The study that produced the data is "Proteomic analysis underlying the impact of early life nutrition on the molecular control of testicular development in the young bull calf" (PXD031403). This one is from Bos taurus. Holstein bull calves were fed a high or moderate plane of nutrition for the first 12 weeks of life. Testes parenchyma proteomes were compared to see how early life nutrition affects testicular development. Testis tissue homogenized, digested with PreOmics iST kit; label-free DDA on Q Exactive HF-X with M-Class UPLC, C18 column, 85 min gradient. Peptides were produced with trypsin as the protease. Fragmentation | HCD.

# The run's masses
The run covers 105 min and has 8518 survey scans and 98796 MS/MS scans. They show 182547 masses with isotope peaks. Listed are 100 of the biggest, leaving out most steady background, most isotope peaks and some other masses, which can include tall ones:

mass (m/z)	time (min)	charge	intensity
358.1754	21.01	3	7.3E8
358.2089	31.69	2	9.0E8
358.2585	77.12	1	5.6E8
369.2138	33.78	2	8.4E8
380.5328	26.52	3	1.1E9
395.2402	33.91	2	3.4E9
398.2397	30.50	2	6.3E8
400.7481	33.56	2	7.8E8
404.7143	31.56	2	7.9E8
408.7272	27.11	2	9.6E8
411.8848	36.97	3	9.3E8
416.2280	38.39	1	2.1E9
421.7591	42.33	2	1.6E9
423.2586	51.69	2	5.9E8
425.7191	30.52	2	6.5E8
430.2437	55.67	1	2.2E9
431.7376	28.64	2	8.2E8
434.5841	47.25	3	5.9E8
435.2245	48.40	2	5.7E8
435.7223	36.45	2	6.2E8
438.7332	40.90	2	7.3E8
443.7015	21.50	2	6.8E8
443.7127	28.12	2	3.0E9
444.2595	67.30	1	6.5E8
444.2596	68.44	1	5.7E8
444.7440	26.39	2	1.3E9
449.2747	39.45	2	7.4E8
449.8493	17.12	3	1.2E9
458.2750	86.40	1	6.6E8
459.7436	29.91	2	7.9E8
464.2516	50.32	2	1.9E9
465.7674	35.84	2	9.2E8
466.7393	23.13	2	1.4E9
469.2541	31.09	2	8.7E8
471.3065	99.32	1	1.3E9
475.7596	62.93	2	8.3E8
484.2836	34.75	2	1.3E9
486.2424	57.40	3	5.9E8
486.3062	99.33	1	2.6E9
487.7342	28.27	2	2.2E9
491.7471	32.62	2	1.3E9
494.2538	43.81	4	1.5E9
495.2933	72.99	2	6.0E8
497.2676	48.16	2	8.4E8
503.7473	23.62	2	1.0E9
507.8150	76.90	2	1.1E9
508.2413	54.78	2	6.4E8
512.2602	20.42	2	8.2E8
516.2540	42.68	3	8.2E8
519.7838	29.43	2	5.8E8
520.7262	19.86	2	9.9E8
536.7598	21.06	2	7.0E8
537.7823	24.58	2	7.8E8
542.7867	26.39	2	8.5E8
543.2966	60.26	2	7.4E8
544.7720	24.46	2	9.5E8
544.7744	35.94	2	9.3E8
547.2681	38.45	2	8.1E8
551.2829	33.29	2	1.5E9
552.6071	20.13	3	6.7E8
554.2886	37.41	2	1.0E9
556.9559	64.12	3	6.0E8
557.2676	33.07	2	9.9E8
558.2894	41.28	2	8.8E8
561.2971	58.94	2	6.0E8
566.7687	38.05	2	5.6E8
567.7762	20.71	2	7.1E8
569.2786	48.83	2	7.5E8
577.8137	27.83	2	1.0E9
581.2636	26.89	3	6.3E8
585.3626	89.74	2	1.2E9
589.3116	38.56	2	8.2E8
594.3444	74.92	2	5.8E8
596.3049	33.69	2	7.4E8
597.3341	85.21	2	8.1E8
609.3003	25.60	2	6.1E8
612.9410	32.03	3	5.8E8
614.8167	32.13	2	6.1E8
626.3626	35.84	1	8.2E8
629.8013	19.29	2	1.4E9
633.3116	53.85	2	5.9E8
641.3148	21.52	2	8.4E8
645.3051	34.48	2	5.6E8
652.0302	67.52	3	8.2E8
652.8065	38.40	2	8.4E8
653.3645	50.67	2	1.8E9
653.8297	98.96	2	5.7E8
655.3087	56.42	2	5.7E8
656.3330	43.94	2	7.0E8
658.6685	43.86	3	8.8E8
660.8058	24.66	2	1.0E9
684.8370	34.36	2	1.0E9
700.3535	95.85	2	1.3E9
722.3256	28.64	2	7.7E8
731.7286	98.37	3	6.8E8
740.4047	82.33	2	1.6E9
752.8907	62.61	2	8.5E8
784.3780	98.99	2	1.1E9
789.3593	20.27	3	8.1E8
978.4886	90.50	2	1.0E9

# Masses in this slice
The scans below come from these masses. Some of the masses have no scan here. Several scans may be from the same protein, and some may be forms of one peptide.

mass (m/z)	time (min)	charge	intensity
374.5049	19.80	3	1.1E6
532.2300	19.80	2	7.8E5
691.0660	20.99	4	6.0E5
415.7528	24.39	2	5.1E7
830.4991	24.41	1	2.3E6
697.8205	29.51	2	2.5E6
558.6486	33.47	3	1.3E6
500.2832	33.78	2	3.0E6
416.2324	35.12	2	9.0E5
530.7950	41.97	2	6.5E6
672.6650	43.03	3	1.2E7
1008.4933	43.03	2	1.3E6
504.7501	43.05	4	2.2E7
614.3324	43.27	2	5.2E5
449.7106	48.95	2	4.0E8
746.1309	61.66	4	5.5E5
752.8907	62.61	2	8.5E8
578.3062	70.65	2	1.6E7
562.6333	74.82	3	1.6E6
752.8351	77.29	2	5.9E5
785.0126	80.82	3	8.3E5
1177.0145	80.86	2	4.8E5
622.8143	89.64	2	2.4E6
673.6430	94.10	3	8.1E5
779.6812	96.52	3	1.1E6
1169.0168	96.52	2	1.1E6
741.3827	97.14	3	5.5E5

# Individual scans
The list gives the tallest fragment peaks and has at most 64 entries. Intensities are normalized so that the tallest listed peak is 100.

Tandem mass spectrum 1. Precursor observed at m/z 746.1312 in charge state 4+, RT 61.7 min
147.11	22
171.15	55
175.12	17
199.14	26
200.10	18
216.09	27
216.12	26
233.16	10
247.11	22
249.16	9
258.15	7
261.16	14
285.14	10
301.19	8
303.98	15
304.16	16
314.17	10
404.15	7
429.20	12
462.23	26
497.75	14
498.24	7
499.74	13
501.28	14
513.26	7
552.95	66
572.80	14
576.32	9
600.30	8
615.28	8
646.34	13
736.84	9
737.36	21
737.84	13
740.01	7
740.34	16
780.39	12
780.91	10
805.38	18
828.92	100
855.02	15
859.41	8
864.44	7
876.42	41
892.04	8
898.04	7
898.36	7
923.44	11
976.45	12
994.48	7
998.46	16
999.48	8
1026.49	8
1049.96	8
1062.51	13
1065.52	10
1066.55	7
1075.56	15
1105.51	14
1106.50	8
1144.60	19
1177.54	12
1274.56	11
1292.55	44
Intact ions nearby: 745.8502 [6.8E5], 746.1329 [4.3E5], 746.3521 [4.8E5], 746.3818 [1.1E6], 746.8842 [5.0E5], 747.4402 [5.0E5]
Likeliest peptide: IFPPESSTPVGAAAPPSAASAPAAVHSGPPDK [fairly confident]
Protein: Poly [ADP-ribose] polymerase 1 (PARP1, P18493)
Fragment annotation: 147.11 y1, 513.26 y5, 600.30 y6, 737.36 y7, 1075.56 y11, 780.39 y17++, 828.92 y18++, 552.95 y18+++, 864.44 y19++, 261.16 b2, 859.41 b8, 233.16 a2, 200.10 int. GAA

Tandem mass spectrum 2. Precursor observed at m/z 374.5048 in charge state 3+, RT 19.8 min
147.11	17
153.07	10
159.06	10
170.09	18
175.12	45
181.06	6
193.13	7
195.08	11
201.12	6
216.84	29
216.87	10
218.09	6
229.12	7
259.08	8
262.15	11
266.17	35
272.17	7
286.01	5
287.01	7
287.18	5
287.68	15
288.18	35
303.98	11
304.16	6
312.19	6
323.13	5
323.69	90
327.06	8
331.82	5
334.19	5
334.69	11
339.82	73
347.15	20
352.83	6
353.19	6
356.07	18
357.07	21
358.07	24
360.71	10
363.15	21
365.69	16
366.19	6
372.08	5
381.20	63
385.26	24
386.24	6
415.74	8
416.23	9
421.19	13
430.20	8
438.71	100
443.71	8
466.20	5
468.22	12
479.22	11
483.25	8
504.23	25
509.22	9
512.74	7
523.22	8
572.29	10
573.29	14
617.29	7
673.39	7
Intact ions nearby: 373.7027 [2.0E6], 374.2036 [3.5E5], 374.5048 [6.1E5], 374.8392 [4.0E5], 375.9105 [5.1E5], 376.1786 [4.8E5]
Likeliest peptide: NMDDDRISR [confident]
Protein: Eukaryotic translation initiation factor 3 subunit A (EIF3A, E1B7R4)
Fragment annotation: 175.12 y1, 262.15 y2, 266.17 y4++, 323.69 y5++, 381.20 y6++, 438.71 y7++, 504.23 y8++, 430.20 y7-NH3++, 218.09 a2

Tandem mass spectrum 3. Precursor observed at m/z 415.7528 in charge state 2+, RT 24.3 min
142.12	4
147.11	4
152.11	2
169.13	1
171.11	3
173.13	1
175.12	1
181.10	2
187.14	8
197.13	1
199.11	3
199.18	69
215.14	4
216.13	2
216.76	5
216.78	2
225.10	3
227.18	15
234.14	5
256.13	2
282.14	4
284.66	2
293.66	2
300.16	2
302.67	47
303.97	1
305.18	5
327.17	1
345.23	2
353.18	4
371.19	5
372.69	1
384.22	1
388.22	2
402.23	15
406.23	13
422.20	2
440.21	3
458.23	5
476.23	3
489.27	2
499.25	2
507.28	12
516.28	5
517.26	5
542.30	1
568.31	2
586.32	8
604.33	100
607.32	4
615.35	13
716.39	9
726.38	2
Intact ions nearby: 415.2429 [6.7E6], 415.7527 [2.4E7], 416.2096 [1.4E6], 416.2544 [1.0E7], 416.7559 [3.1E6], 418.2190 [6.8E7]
Likeliest peptide: IIPTTASK [confident]
Protein: Vesicle-associated membrane protein-associated protein B (VAPB, A2VDZ9)
Fragment annotation: 147.11 y1, 234.14 y2, 305.18 y3, 406.23 y4, 507.28 y5, 604.33 y6, 302.67 y6++, 227.18 b2, 216.13 y2-H2O, 388.22 y4-H2O, 489.27 y5-H2O, 586.32 y6-H2O, 293.66 y6-H2O++, 199.18 a2, 171.11 int. PT-CO, 181.10 int. PT-H2O, 199.11 int. PT, 282.14 int. PTT-H2O, 300.16 int. PTT, 371.19 int. PTTA, 458.23 int. PTTAS
Likely also present: LTVNPGTK, charge 2, m/z 415.24; its peaks: 215.14 b2, 402.23 y4, 516.28 y5, 615.35 y6, 716.39 y7

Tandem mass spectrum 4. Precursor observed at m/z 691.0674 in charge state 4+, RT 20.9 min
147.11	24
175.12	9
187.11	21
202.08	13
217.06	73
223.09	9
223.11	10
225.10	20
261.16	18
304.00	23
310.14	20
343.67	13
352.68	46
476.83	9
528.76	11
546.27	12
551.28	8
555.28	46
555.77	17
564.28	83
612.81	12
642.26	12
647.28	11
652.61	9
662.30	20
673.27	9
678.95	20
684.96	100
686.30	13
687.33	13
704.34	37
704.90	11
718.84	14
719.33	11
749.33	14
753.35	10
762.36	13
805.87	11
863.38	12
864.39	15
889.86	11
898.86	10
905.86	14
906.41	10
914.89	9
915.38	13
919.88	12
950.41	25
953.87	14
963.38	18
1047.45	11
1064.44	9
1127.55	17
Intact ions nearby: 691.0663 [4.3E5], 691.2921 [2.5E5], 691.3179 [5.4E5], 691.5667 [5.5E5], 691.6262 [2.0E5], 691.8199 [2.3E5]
Likeliest peptide: HTRPPDPPASAPPDSSSNSNSGSQENK [confident]
Protein: Thyroid hormone receptor interactor 10 (TRIP10, A2VDU0)
Fragment annotation: 147.11 y1, 261.16 y2, 662.30 y6, 749.33 y7, 863.38 y8, 950.41 y9, 1064.44 y10, 704.34 b6, 352.68 b6++, 528.76 b10++, 1127.55 b11, 564.28 b11++, 612.81 b12++, 718.84 b14++, 762.36 b15++, 805.87 b16++, 906.41 b18++, 687.33 b6-NH3, 343.67 b6-H2O++, 555.28 b11-H2O++, 555.77 b11-NH3++, 753.35 b15-H2O++, 202.08 int. SN, 310.14 int. PPD

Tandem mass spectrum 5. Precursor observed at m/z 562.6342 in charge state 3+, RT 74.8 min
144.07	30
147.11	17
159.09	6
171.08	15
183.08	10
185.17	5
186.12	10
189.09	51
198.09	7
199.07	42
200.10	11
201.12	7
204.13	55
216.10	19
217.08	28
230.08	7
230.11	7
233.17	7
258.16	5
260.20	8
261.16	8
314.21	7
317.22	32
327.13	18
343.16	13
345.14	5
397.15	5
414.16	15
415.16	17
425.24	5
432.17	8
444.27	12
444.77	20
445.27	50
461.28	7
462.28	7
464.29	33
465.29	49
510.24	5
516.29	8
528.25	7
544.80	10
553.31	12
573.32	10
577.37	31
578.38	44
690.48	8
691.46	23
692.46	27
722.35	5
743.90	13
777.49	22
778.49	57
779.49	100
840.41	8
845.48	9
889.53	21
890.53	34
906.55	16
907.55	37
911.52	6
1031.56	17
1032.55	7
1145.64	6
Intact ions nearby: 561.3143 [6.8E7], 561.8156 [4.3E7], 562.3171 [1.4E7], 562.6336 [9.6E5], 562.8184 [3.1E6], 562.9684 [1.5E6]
Likeliest peptide: AQNDLIWNVKDELK [fairly confident]
Protein: Poly [ADP-ribose] polymerase 1 (PARP1, P18493)
Fragment annotation: 147.11 y1, 260.20 y2, 845.48 y7, 1031.56 y8, 516.29 y8++, 743.90 y12++, 200.10 b2, 183.08 b2-NH3, 159.09 imm W
Likely also present: DTQSIIFLGK, charge 2, m/z 561.31; its peaks: 204.13 y2, 217.08 b2, 317.22 y3, 345.14 b3, 432.17 b4, 464.29 y4, 577.37 y5, 777.49 y7

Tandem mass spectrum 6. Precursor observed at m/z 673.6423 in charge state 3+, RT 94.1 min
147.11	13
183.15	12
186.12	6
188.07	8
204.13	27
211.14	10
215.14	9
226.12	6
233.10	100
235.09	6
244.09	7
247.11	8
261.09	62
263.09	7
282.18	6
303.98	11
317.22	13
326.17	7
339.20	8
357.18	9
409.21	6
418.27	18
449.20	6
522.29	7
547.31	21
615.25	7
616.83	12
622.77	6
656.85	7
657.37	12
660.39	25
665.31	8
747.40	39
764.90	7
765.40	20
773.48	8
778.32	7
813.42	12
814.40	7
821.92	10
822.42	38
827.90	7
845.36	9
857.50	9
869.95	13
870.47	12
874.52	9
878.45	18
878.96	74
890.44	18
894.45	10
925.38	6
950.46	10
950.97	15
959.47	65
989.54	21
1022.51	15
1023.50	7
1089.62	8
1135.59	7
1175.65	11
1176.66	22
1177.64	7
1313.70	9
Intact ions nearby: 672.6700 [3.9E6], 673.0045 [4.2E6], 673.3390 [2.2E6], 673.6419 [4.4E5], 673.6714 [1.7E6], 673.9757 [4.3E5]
Likeliest peptide: DQSHFYFSQMPQIFDK with an M+1 precursor [fairly confident]
Protein: Thyroid hormone receptor interactor 10 (TRIP10, A2VDU0)
Fragment annotation: 147.11 y1, 409.21 y3, 522.29 y4, 747.40 y6, 878.45 y7, 244.09 b2, 615.25 b5, 778.32 b6, 925.38 b7

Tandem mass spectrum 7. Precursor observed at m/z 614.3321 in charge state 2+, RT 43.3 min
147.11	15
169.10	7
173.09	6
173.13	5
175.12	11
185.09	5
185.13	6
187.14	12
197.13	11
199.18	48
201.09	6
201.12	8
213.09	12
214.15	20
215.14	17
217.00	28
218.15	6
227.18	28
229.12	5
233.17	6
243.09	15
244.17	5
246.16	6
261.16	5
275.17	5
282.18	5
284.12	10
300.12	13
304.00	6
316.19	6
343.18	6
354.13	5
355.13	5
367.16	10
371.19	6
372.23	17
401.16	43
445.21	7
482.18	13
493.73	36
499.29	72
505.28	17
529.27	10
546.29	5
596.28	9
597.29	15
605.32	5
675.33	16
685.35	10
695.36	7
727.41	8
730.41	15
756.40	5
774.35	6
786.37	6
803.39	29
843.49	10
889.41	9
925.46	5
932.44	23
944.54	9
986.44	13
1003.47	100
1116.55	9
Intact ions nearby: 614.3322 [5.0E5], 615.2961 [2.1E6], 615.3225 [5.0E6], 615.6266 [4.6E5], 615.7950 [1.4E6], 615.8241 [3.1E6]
Likeliest peptide: DPATLSTGLPQK [confident]
Protein: Rap guanine nucleotide exchange factor 6 (RAPGEF6, F1MS53)
Fragment annotation: 147.11 y1, 275.17 y2, 372.23 y3, 730.41 y7, 843.49 y8, 944.54 y9, 213.09 b2, 284.12 b3, 499.29 y10-H2O++, 367.16 b4-H2O, 185.09 a2

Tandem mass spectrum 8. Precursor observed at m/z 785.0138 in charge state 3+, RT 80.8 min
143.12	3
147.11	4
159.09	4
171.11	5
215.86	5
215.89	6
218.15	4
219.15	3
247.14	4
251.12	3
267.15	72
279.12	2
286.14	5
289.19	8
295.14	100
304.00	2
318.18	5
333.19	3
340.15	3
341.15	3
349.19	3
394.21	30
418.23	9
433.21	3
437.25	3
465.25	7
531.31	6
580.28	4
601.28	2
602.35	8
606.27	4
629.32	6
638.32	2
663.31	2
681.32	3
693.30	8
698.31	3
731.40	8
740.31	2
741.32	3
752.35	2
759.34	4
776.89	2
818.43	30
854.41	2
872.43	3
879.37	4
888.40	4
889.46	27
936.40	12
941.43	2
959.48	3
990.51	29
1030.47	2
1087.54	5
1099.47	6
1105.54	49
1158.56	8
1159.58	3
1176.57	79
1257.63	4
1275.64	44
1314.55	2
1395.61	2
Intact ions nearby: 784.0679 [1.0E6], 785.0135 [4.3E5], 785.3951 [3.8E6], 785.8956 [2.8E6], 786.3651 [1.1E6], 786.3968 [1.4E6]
Likeliest peptide: FMVQSM(ox)FAPTDTSDM(ox)EAVWK [fairly confident]
Protein: Vesicle-associated membrane protein-associated protein B (VAPB, A2VDZ9)
Fragment annotation: 147.11 y1, 333.19 y2, 1395.61 y12, 698.31 y12++, 279.12 b2, 740.31 b6, 251.12 a2, 159.09 imm W
Likely also present: FFVADTASEALEAAK, charge 2, m/z 785.39; its peaks: 218.15 y2, 289.19 y3, 295.14 b2, 394.21 b3, 418.23 y4, 465.25 b4, 531.31 y5, 580.28 b5, 602.35 y6, 681.32 b6, 731.40 y7, 818.43 y8, 889.46 y9, 990.51 y10, 1105.54 y11, 1176.57 y12, 1275.64 y13

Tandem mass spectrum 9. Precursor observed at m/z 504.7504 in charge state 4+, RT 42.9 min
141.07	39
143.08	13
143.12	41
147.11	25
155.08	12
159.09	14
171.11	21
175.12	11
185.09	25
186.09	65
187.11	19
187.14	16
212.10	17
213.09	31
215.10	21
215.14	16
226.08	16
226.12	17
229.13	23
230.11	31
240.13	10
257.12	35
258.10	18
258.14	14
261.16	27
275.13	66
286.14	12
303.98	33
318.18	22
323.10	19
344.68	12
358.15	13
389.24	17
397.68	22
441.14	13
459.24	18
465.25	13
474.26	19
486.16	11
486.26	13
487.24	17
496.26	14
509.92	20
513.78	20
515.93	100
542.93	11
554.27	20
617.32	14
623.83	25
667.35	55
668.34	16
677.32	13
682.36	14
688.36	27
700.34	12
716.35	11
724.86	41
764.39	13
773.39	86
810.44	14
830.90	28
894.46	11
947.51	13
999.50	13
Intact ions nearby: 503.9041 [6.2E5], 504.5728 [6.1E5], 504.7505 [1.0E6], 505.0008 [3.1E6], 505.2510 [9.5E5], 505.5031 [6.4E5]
Likeliest peptide: GGAAVDPDSGLEHNAHVLEK [confident]
Protein: Poly [ADP-ribose] polymerase 1 (PARP1, P18493)
Fragment annotation: 147.11 y1, 389.24 y3, 810.44 y7, 947.51 y8, 474.26 y8++, 623.83 y11++, 667.35 y12++, 724.86 y13++, 773.39 y14++, 515.93 y14+++, 830.90 y15++, 554.27 y15+++, 186.09 b3, 257.12 b4, 258.14 y2-H2O, 465.25 y8-H2O++, 716.35 y13-NH3++, 764.39 y14-H2O++, 229.13 a4, 286.14 int. AVD

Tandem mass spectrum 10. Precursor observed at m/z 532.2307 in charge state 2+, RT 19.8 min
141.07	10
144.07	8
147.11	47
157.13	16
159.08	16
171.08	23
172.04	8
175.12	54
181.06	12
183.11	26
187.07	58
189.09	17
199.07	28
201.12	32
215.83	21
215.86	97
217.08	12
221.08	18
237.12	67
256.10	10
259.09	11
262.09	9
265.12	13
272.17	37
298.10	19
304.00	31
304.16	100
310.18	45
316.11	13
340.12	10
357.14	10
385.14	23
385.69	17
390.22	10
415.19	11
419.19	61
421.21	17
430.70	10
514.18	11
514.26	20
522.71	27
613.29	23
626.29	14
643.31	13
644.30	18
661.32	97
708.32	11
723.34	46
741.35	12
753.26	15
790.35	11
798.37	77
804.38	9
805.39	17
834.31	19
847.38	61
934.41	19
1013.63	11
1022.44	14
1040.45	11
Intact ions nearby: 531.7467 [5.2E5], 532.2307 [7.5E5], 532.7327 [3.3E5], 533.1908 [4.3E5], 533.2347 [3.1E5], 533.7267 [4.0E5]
Likeliest peptide: ESGEELDER [confident]
Protein: ADAMTS like 4 (ADAMTSL4, F1MXR3)
Fragment annotation: 175.12 y1, 304.16 y2, 419.19 y3, 661.32 y5, 790.35 y6, 847.38 y7, 934.41 y8, 217.08 b2, 514.26 y4-H2O, 643.31 y5-H2O, 415.19 y7-H2O++, 199.07 b2-H2O, 256.10 b3-H2O, 385.14 b4-H2O, 514.18 b5-H2O, 189.09 a2, 298.10 int. GEE-H2O, 316.11 int. GEE

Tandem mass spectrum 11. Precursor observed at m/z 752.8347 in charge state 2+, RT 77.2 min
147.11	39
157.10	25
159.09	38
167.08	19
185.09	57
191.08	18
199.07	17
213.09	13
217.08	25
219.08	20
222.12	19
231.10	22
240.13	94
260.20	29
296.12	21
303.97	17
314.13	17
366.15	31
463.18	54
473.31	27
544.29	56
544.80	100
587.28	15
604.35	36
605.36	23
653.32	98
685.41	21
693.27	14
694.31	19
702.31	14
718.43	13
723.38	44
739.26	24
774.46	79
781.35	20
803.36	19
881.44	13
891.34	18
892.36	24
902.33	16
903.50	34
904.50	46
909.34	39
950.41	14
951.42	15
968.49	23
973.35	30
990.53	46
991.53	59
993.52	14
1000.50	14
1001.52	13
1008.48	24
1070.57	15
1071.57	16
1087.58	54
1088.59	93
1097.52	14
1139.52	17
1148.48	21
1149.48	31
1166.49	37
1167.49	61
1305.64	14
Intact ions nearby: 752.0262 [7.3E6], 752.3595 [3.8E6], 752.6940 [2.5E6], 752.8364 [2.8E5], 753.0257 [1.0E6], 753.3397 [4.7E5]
Likeliest peptide: M(ox)AFMVQSPMFDGK [fairly confident]
Protein: a variant or close relative of Poly [ADP-ribose] polymerase 1 (PARP1, P18493)
Fragment annotation: 147.11 y1, 694.31 y6, 781.35 y7, 1008.48 y9, 1139.52 y10, 219.08 b2, 366.15 b3, 191.08 a2
Likely also present: EKPSYDTETDPSEGLMNVLK, charge 3, m/z 751.69; its peaks: 260.20 y2, 473.31 y4, 604.35 y5, 774.46 y7, 903.50 y8, 950.41 b8, 1087.58 y10, 1166.49 b10

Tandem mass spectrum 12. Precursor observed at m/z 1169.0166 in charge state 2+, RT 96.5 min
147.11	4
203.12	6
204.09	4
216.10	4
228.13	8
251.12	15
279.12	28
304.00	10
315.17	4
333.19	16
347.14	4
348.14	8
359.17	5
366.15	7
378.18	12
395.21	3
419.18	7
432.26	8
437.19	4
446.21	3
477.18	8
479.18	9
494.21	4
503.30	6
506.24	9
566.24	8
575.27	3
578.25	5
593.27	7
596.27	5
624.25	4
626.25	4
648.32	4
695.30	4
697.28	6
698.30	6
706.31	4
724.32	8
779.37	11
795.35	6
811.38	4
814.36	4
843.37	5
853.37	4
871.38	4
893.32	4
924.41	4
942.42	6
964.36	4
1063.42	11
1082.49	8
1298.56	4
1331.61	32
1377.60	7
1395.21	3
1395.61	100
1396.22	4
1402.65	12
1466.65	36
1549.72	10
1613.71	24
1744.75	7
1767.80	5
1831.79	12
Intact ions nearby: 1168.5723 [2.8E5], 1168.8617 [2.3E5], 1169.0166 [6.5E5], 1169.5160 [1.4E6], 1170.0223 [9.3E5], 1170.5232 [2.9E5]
Against scan 8, this peptide measures about 16.00 Da lighter. The peaks in common include scan 8's b2, y1, y2, y12 and y12++. Moved by the same mass: scan 8's b6 to 724.32.
Likeliest peptide: FMVQSMFAPTDTSDM(ox)EAVWK [confident]
Protein: Vesicle-associated membrane protein-associated protein B (VAPB, A2VDZ9)
Fragment annotation: 147.11 y1, 333.19 y2, 432.26 y3, 503.30 y4, 779.37 y6, 1082.49 y9, 1298.56 y11, 1395.61 y12, 698.30 y12++, 1466.65 y13, 1613.71 y14, 1744.75 y15, 1831.79 y16, 279.12 b2, 378.18 b3, 506.24 b4, 593.27 b5, 724.32 b6, 871.38 b7, 942.42 b8, 1331.61 y12-CH4SO, 1377.60 y12-H2O, 1402.65 y13-CH4SO, 1549.72 y14-CH4SO, 575.27 b5-H2O, 706.31 b6-H2O, 853.37 b7-H2O, 924.41 b8-H2O, 251.12 a2, 216.10 int. QS, 228.13 int. VQ, 347.14 int. QSM, 348.14 int. SMF-H2O, 359.17 int. MVQ, 366.15 int. SMF, 446.21 int. MVQS, 494.21 int. QSMF

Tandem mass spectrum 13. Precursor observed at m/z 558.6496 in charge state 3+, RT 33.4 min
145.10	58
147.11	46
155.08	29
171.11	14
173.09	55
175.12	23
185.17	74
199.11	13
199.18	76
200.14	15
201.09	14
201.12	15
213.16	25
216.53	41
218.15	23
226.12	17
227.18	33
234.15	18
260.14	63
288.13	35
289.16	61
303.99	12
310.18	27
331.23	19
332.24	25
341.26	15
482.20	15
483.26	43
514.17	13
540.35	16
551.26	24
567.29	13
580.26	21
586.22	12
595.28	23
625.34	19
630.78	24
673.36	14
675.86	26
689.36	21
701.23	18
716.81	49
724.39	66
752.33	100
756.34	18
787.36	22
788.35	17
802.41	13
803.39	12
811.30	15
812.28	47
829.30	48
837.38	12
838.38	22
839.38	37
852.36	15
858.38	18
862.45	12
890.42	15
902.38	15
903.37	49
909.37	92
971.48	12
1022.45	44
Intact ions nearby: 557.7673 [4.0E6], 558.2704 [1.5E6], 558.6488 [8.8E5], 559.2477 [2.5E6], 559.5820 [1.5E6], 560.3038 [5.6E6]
Compared with scan 3, the neutral mass is about 843.44 Da heavier. Shared peaks include scan 3's b2, y1 and y2. Moved by the same mass, divided by the ion's charge: that scan's y6++ to 724.39 (y14++ here).
Likeliest peptide: IIPTTASKTETPTVSK [fairly confident]
Protein: Vesicle-associated membrane protein-associated protein B (VAPB, A2VDZ9)
Fragment annotation: 147.11 y1, 234.15 y2, 862.45 y8, 625.34 y12++, 675.86 y13++, 724.39 y14++, 483.26 y14+++, 227.18 b2, 199.18 a2

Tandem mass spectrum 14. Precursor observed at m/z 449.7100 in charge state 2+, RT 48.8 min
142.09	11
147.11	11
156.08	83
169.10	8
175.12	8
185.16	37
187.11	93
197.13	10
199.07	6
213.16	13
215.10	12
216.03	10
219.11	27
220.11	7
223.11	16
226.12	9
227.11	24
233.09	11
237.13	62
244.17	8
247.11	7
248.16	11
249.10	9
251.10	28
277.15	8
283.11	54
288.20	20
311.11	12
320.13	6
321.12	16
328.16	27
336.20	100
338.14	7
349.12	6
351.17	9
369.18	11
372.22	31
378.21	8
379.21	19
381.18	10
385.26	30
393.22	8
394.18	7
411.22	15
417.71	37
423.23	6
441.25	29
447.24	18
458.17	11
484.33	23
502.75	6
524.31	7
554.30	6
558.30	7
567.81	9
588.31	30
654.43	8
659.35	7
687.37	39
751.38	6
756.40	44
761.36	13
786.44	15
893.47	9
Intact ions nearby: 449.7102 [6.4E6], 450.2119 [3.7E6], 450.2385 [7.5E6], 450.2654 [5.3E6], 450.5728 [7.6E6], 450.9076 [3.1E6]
Likeliest peptide: none found

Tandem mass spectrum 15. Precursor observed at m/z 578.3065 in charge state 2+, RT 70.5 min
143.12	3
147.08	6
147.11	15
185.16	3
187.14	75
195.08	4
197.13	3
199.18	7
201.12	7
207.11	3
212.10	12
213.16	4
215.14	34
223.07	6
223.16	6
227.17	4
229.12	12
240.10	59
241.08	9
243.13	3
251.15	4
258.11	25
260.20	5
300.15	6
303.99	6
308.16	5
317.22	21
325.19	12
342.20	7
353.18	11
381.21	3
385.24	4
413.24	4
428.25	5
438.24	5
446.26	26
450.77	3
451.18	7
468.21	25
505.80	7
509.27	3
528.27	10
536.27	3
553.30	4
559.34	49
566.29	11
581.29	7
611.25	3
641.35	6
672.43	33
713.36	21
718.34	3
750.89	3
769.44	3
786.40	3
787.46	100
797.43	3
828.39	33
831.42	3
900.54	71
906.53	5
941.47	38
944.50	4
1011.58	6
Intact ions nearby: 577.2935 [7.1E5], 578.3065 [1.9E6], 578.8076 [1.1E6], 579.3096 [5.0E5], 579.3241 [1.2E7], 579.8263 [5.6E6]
Likeliest peptide: TLIDFGAGYAK [confident]
Protein: Poly [ADP-ribose] polymerase 1 (PARP1, P18493)
Fragment annotation: 147.11 y1, 381.21 y3, 438.24 y4, 509.27 y5, 566.29 y6, 713.36 y7, 828.39 y8, 941.47 y9, 215.14 b2, 201.12 y2-NH3, 197.13 b2-H2O, 187.14 a2, 342.20 int. LID

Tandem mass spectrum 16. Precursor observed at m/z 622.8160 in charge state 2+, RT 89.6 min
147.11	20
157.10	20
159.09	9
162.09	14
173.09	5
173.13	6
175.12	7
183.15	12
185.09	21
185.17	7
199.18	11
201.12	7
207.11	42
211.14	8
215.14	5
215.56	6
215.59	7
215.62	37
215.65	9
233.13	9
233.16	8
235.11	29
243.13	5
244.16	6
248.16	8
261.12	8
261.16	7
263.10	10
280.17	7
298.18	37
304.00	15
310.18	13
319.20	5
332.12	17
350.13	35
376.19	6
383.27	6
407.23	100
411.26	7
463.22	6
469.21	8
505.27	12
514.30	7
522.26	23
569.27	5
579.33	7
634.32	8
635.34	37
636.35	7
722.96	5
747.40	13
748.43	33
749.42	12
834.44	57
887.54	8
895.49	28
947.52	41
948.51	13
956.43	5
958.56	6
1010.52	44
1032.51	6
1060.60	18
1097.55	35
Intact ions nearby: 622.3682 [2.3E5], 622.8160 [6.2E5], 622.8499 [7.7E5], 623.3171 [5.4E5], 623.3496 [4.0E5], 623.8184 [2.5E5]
Likeliest peptide: FSDFLLDPYK [confident]
Protein: Tyrosine-protein kinase BAZ1B (BAZ1B, E1B6X6)
Fragment annotation: 147.11 y1, 310.18 y2, 407.23 y3, 522.26 y4, 635.34 y5, 748.43 y6, 895.49 y7, 1010.52 y8, 1097.55 y9, 235.11 b2, 350.13 b3, 332.12 b3-H2O, 207.11 a2, 233.13 int. PY-CO, 233.16 int. FL-CO, 261.12 int. PY, 261.16 int. FL, 263.10 int. DF, 376.19 int. DFL, 463.22 int. SDFL

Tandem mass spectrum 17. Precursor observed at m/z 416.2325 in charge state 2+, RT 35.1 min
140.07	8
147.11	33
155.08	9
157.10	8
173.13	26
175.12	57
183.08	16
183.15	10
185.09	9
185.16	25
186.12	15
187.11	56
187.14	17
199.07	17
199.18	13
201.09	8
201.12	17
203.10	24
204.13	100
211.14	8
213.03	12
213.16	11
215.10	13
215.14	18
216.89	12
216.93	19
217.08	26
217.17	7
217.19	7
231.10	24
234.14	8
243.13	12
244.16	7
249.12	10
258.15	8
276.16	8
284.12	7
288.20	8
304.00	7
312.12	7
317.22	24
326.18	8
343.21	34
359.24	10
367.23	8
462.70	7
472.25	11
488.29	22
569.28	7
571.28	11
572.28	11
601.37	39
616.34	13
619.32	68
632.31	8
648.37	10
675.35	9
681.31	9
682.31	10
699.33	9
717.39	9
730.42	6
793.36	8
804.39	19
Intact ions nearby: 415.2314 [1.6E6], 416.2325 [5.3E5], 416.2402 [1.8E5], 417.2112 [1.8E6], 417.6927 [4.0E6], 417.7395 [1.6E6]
Likeliest peptide: TEIEALR [leaning] / TELEAIR [doubtful]
Protein: NF2, moesin-ezrin-radixin like (MERLIN) tumor suppressor (NF2, A0AAA9T5E6)
Fragment annotation under the best match: 175.12 y1, 288.20 y2, 359.24 y3, 488.29 y4, 601.37 y5, 730.42 y6, 231.10 b2, 203.10 a2

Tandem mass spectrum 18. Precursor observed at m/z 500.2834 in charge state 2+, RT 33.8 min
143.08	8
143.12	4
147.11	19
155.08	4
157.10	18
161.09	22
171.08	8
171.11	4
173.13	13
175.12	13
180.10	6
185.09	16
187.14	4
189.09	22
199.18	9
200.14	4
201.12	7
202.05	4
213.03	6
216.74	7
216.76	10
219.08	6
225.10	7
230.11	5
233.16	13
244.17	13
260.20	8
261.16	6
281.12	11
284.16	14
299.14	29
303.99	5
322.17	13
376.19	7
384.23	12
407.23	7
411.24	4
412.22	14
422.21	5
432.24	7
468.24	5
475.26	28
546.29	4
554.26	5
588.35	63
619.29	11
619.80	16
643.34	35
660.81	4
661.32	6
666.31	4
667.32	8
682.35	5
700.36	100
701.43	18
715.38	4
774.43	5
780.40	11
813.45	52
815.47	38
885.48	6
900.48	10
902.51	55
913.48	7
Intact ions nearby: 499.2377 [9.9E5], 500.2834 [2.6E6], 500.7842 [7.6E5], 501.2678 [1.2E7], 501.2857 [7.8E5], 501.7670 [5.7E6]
Likeliest peptide: PSNILVNSR [fairly confident]
Fragment annotation: 175.12 y1, 376.19 y3, 475.26 y4, 588.35 y5, 701.43 y6, 815.47 y7, 902.51 y8, 185.09 b2, 299.14 b3, 412.22 b4, 885.48 y8-NH3, 281.12 b3-H2O, 157.10 a2, 384.23 a4

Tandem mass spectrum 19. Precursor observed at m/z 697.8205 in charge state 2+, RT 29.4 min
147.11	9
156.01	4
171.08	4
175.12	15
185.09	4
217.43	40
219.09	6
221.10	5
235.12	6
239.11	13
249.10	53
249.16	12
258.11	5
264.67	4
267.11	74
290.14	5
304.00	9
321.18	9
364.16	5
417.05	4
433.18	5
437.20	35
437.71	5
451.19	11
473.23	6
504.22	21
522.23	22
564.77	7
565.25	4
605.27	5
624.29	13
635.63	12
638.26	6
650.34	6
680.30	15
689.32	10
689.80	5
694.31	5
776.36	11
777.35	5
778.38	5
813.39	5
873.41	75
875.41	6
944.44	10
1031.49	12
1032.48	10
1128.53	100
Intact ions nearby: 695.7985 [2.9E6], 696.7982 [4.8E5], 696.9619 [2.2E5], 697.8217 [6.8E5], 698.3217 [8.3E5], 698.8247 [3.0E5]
Likeliest peptide: (ac)-SHPSAPPPYEDR [confident]
Protein: PP1201 protein (TMBIM1, Q6QRN7)
Fragment annotation: 175.12 y1, 290.14 y2, 776.36 y6, 873.41 y7, 437.20 y7++, 944.44 y8, 1031.49 y9, 1128.53 y10, 564.77 y10++, 267.11 b2, 364.16 b3, 451.19 b4, 522.23 b5, 813.39 b8, 624.29 y11-H2O++, 249.10 b2-H2O, 433.18 b4-H2O, 504.22 b5-H2O, 239.11 a2, 185.09 int. PS, 235.12 int. HP

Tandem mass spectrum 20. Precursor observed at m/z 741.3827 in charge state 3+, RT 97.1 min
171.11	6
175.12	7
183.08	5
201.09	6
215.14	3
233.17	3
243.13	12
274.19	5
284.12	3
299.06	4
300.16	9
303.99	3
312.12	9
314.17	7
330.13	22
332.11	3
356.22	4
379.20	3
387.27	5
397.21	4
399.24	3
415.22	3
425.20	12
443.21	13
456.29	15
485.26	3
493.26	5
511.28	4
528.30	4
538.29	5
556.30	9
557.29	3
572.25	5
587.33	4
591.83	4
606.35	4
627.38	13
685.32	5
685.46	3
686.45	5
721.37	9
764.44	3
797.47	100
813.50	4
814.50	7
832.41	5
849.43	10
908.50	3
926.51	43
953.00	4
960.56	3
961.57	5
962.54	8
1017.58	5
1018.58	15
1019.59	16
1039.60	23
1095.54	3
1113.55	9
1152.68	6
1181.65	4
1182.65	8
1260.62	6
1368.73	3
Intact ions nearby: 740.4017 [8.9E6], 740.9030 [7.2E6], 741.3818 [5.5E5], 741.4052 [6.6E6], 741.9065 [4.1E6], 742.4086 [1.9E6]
Likeliest peptide: EANIRVVSEDFLQDISASTK [fairly confident]
Protein: Poly [ADP-ribose] polymerase 1 (PARP1, P18493)
Fragment annotation: 493.26 y5, 606.35 y6, 721.37 y7, 849.43 y8, 201.09 b2, 1113.55 b10, 1260.62 b11, 832.41 y8-NH3, 183.08 b2-H2O, 764.44 b7-H2O, 1095.54 b10-H2O
Likely also present: LGEYGFQNALIVR, charge 2, m/z 740.40; its peaks: 171.11 b2, 175.12 y1, 274.19 y2, 300.16 b3, 387.27 y3, 813.50 y7, 960.56 y8, 1017.58 y9

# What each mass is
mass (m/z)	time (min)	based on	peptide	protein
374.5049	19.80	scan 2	NMDDDRISR	EIF3A
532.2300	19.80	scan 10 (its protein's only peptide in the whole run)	ESGEELDER	ADAMTSL4 (rests on one peptide)
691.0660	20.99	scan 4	HTRPPDPPASAPPDSSSNSNSGSQENK	TRIP10
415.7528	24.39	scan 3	IIPTTASK	VAPB
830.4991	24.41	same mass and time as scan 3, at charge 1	IIPTTASK	VAPB
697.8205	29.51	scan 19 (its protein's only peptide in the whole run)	(ac)-SHPSAPPPYEDR	TMBIM1 (rests on one peptide)
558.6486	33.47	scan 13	IIPTTASKTETPTVSK	VAPB
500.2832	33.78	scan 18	PSNILVNSR	-
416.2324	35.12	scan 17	TEIEALR (I or L uncertain)	NF2
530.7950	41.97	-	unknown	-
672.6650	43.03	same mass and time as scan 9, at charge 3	GGAAVDPDSGLEHNAHVLEK	PARP1
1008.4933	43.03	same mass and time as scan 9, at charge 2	GGAAVDPDSGLEHNAHVLEK	PARP1
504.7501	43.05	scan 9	GGAAVDPDSGLEHNAHVLEK	PARP1
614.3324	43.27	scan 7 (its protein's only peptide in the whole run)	DPATLSTGLPQK	RAPGEF6 (rests on one peptide)
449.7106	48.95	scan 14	unknown	-
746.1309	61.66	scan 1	IFPPESSTPVGAAAPPSAASAPAAVHSGPPDK	PARP1
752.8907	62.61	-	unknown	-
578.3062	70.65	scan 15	TLIDFGAGYAK	PARP1
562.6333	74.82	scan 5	AQNDLIWNVKDELK	PARP1
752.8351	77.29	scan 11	M(ox)AFMVQSPMFDGK	a variant or close relative of PARP1
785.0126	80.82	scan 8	FMVQSM(ox)FAPTDTSDM(ox)EAVWK	VAPB
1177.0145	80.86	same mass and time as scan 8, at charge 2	FMVQSM(ox)FAPTDTSDM(ox)EAVWK	VAPB
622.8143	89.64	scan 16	FSDFLLDPYK	BAZ1B
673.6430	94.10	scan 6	DQSHFYFSQMPQIFDK with an M+1 precursor	TRIP10
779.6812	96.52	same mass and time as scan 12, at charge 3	FMVQSMFAPTDTSDM(ox)EAVWK	VAPB
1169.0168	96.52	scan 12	FMVQSMFAPTDTSDM(ox)EAVWK	VAPB
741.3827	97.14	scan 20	EANIRVVSEDFLQDISASTK	PARP1

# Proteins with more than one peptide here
- Scans 1, 5, 9, 11, 15 and 20: 6 peptides of Poly [ADP-ribose] polymerase 1 (PARP1, P18493) or of its close relatives.
- Scans 3, 8, 12 and 13: 3 peptides of Vesicle-associated membrane protein-associated protein B (VAPB, A2VDZ9). These scans cover residues 88-107 and 140-155 of its 243 residues.
- Scans 4 and 6: 2 peptides of Thyroid hormone receptor interactor 10 (TRIP10, A2VDU0). These scans cover residues 200-215 and 486-512 of its 603 residues.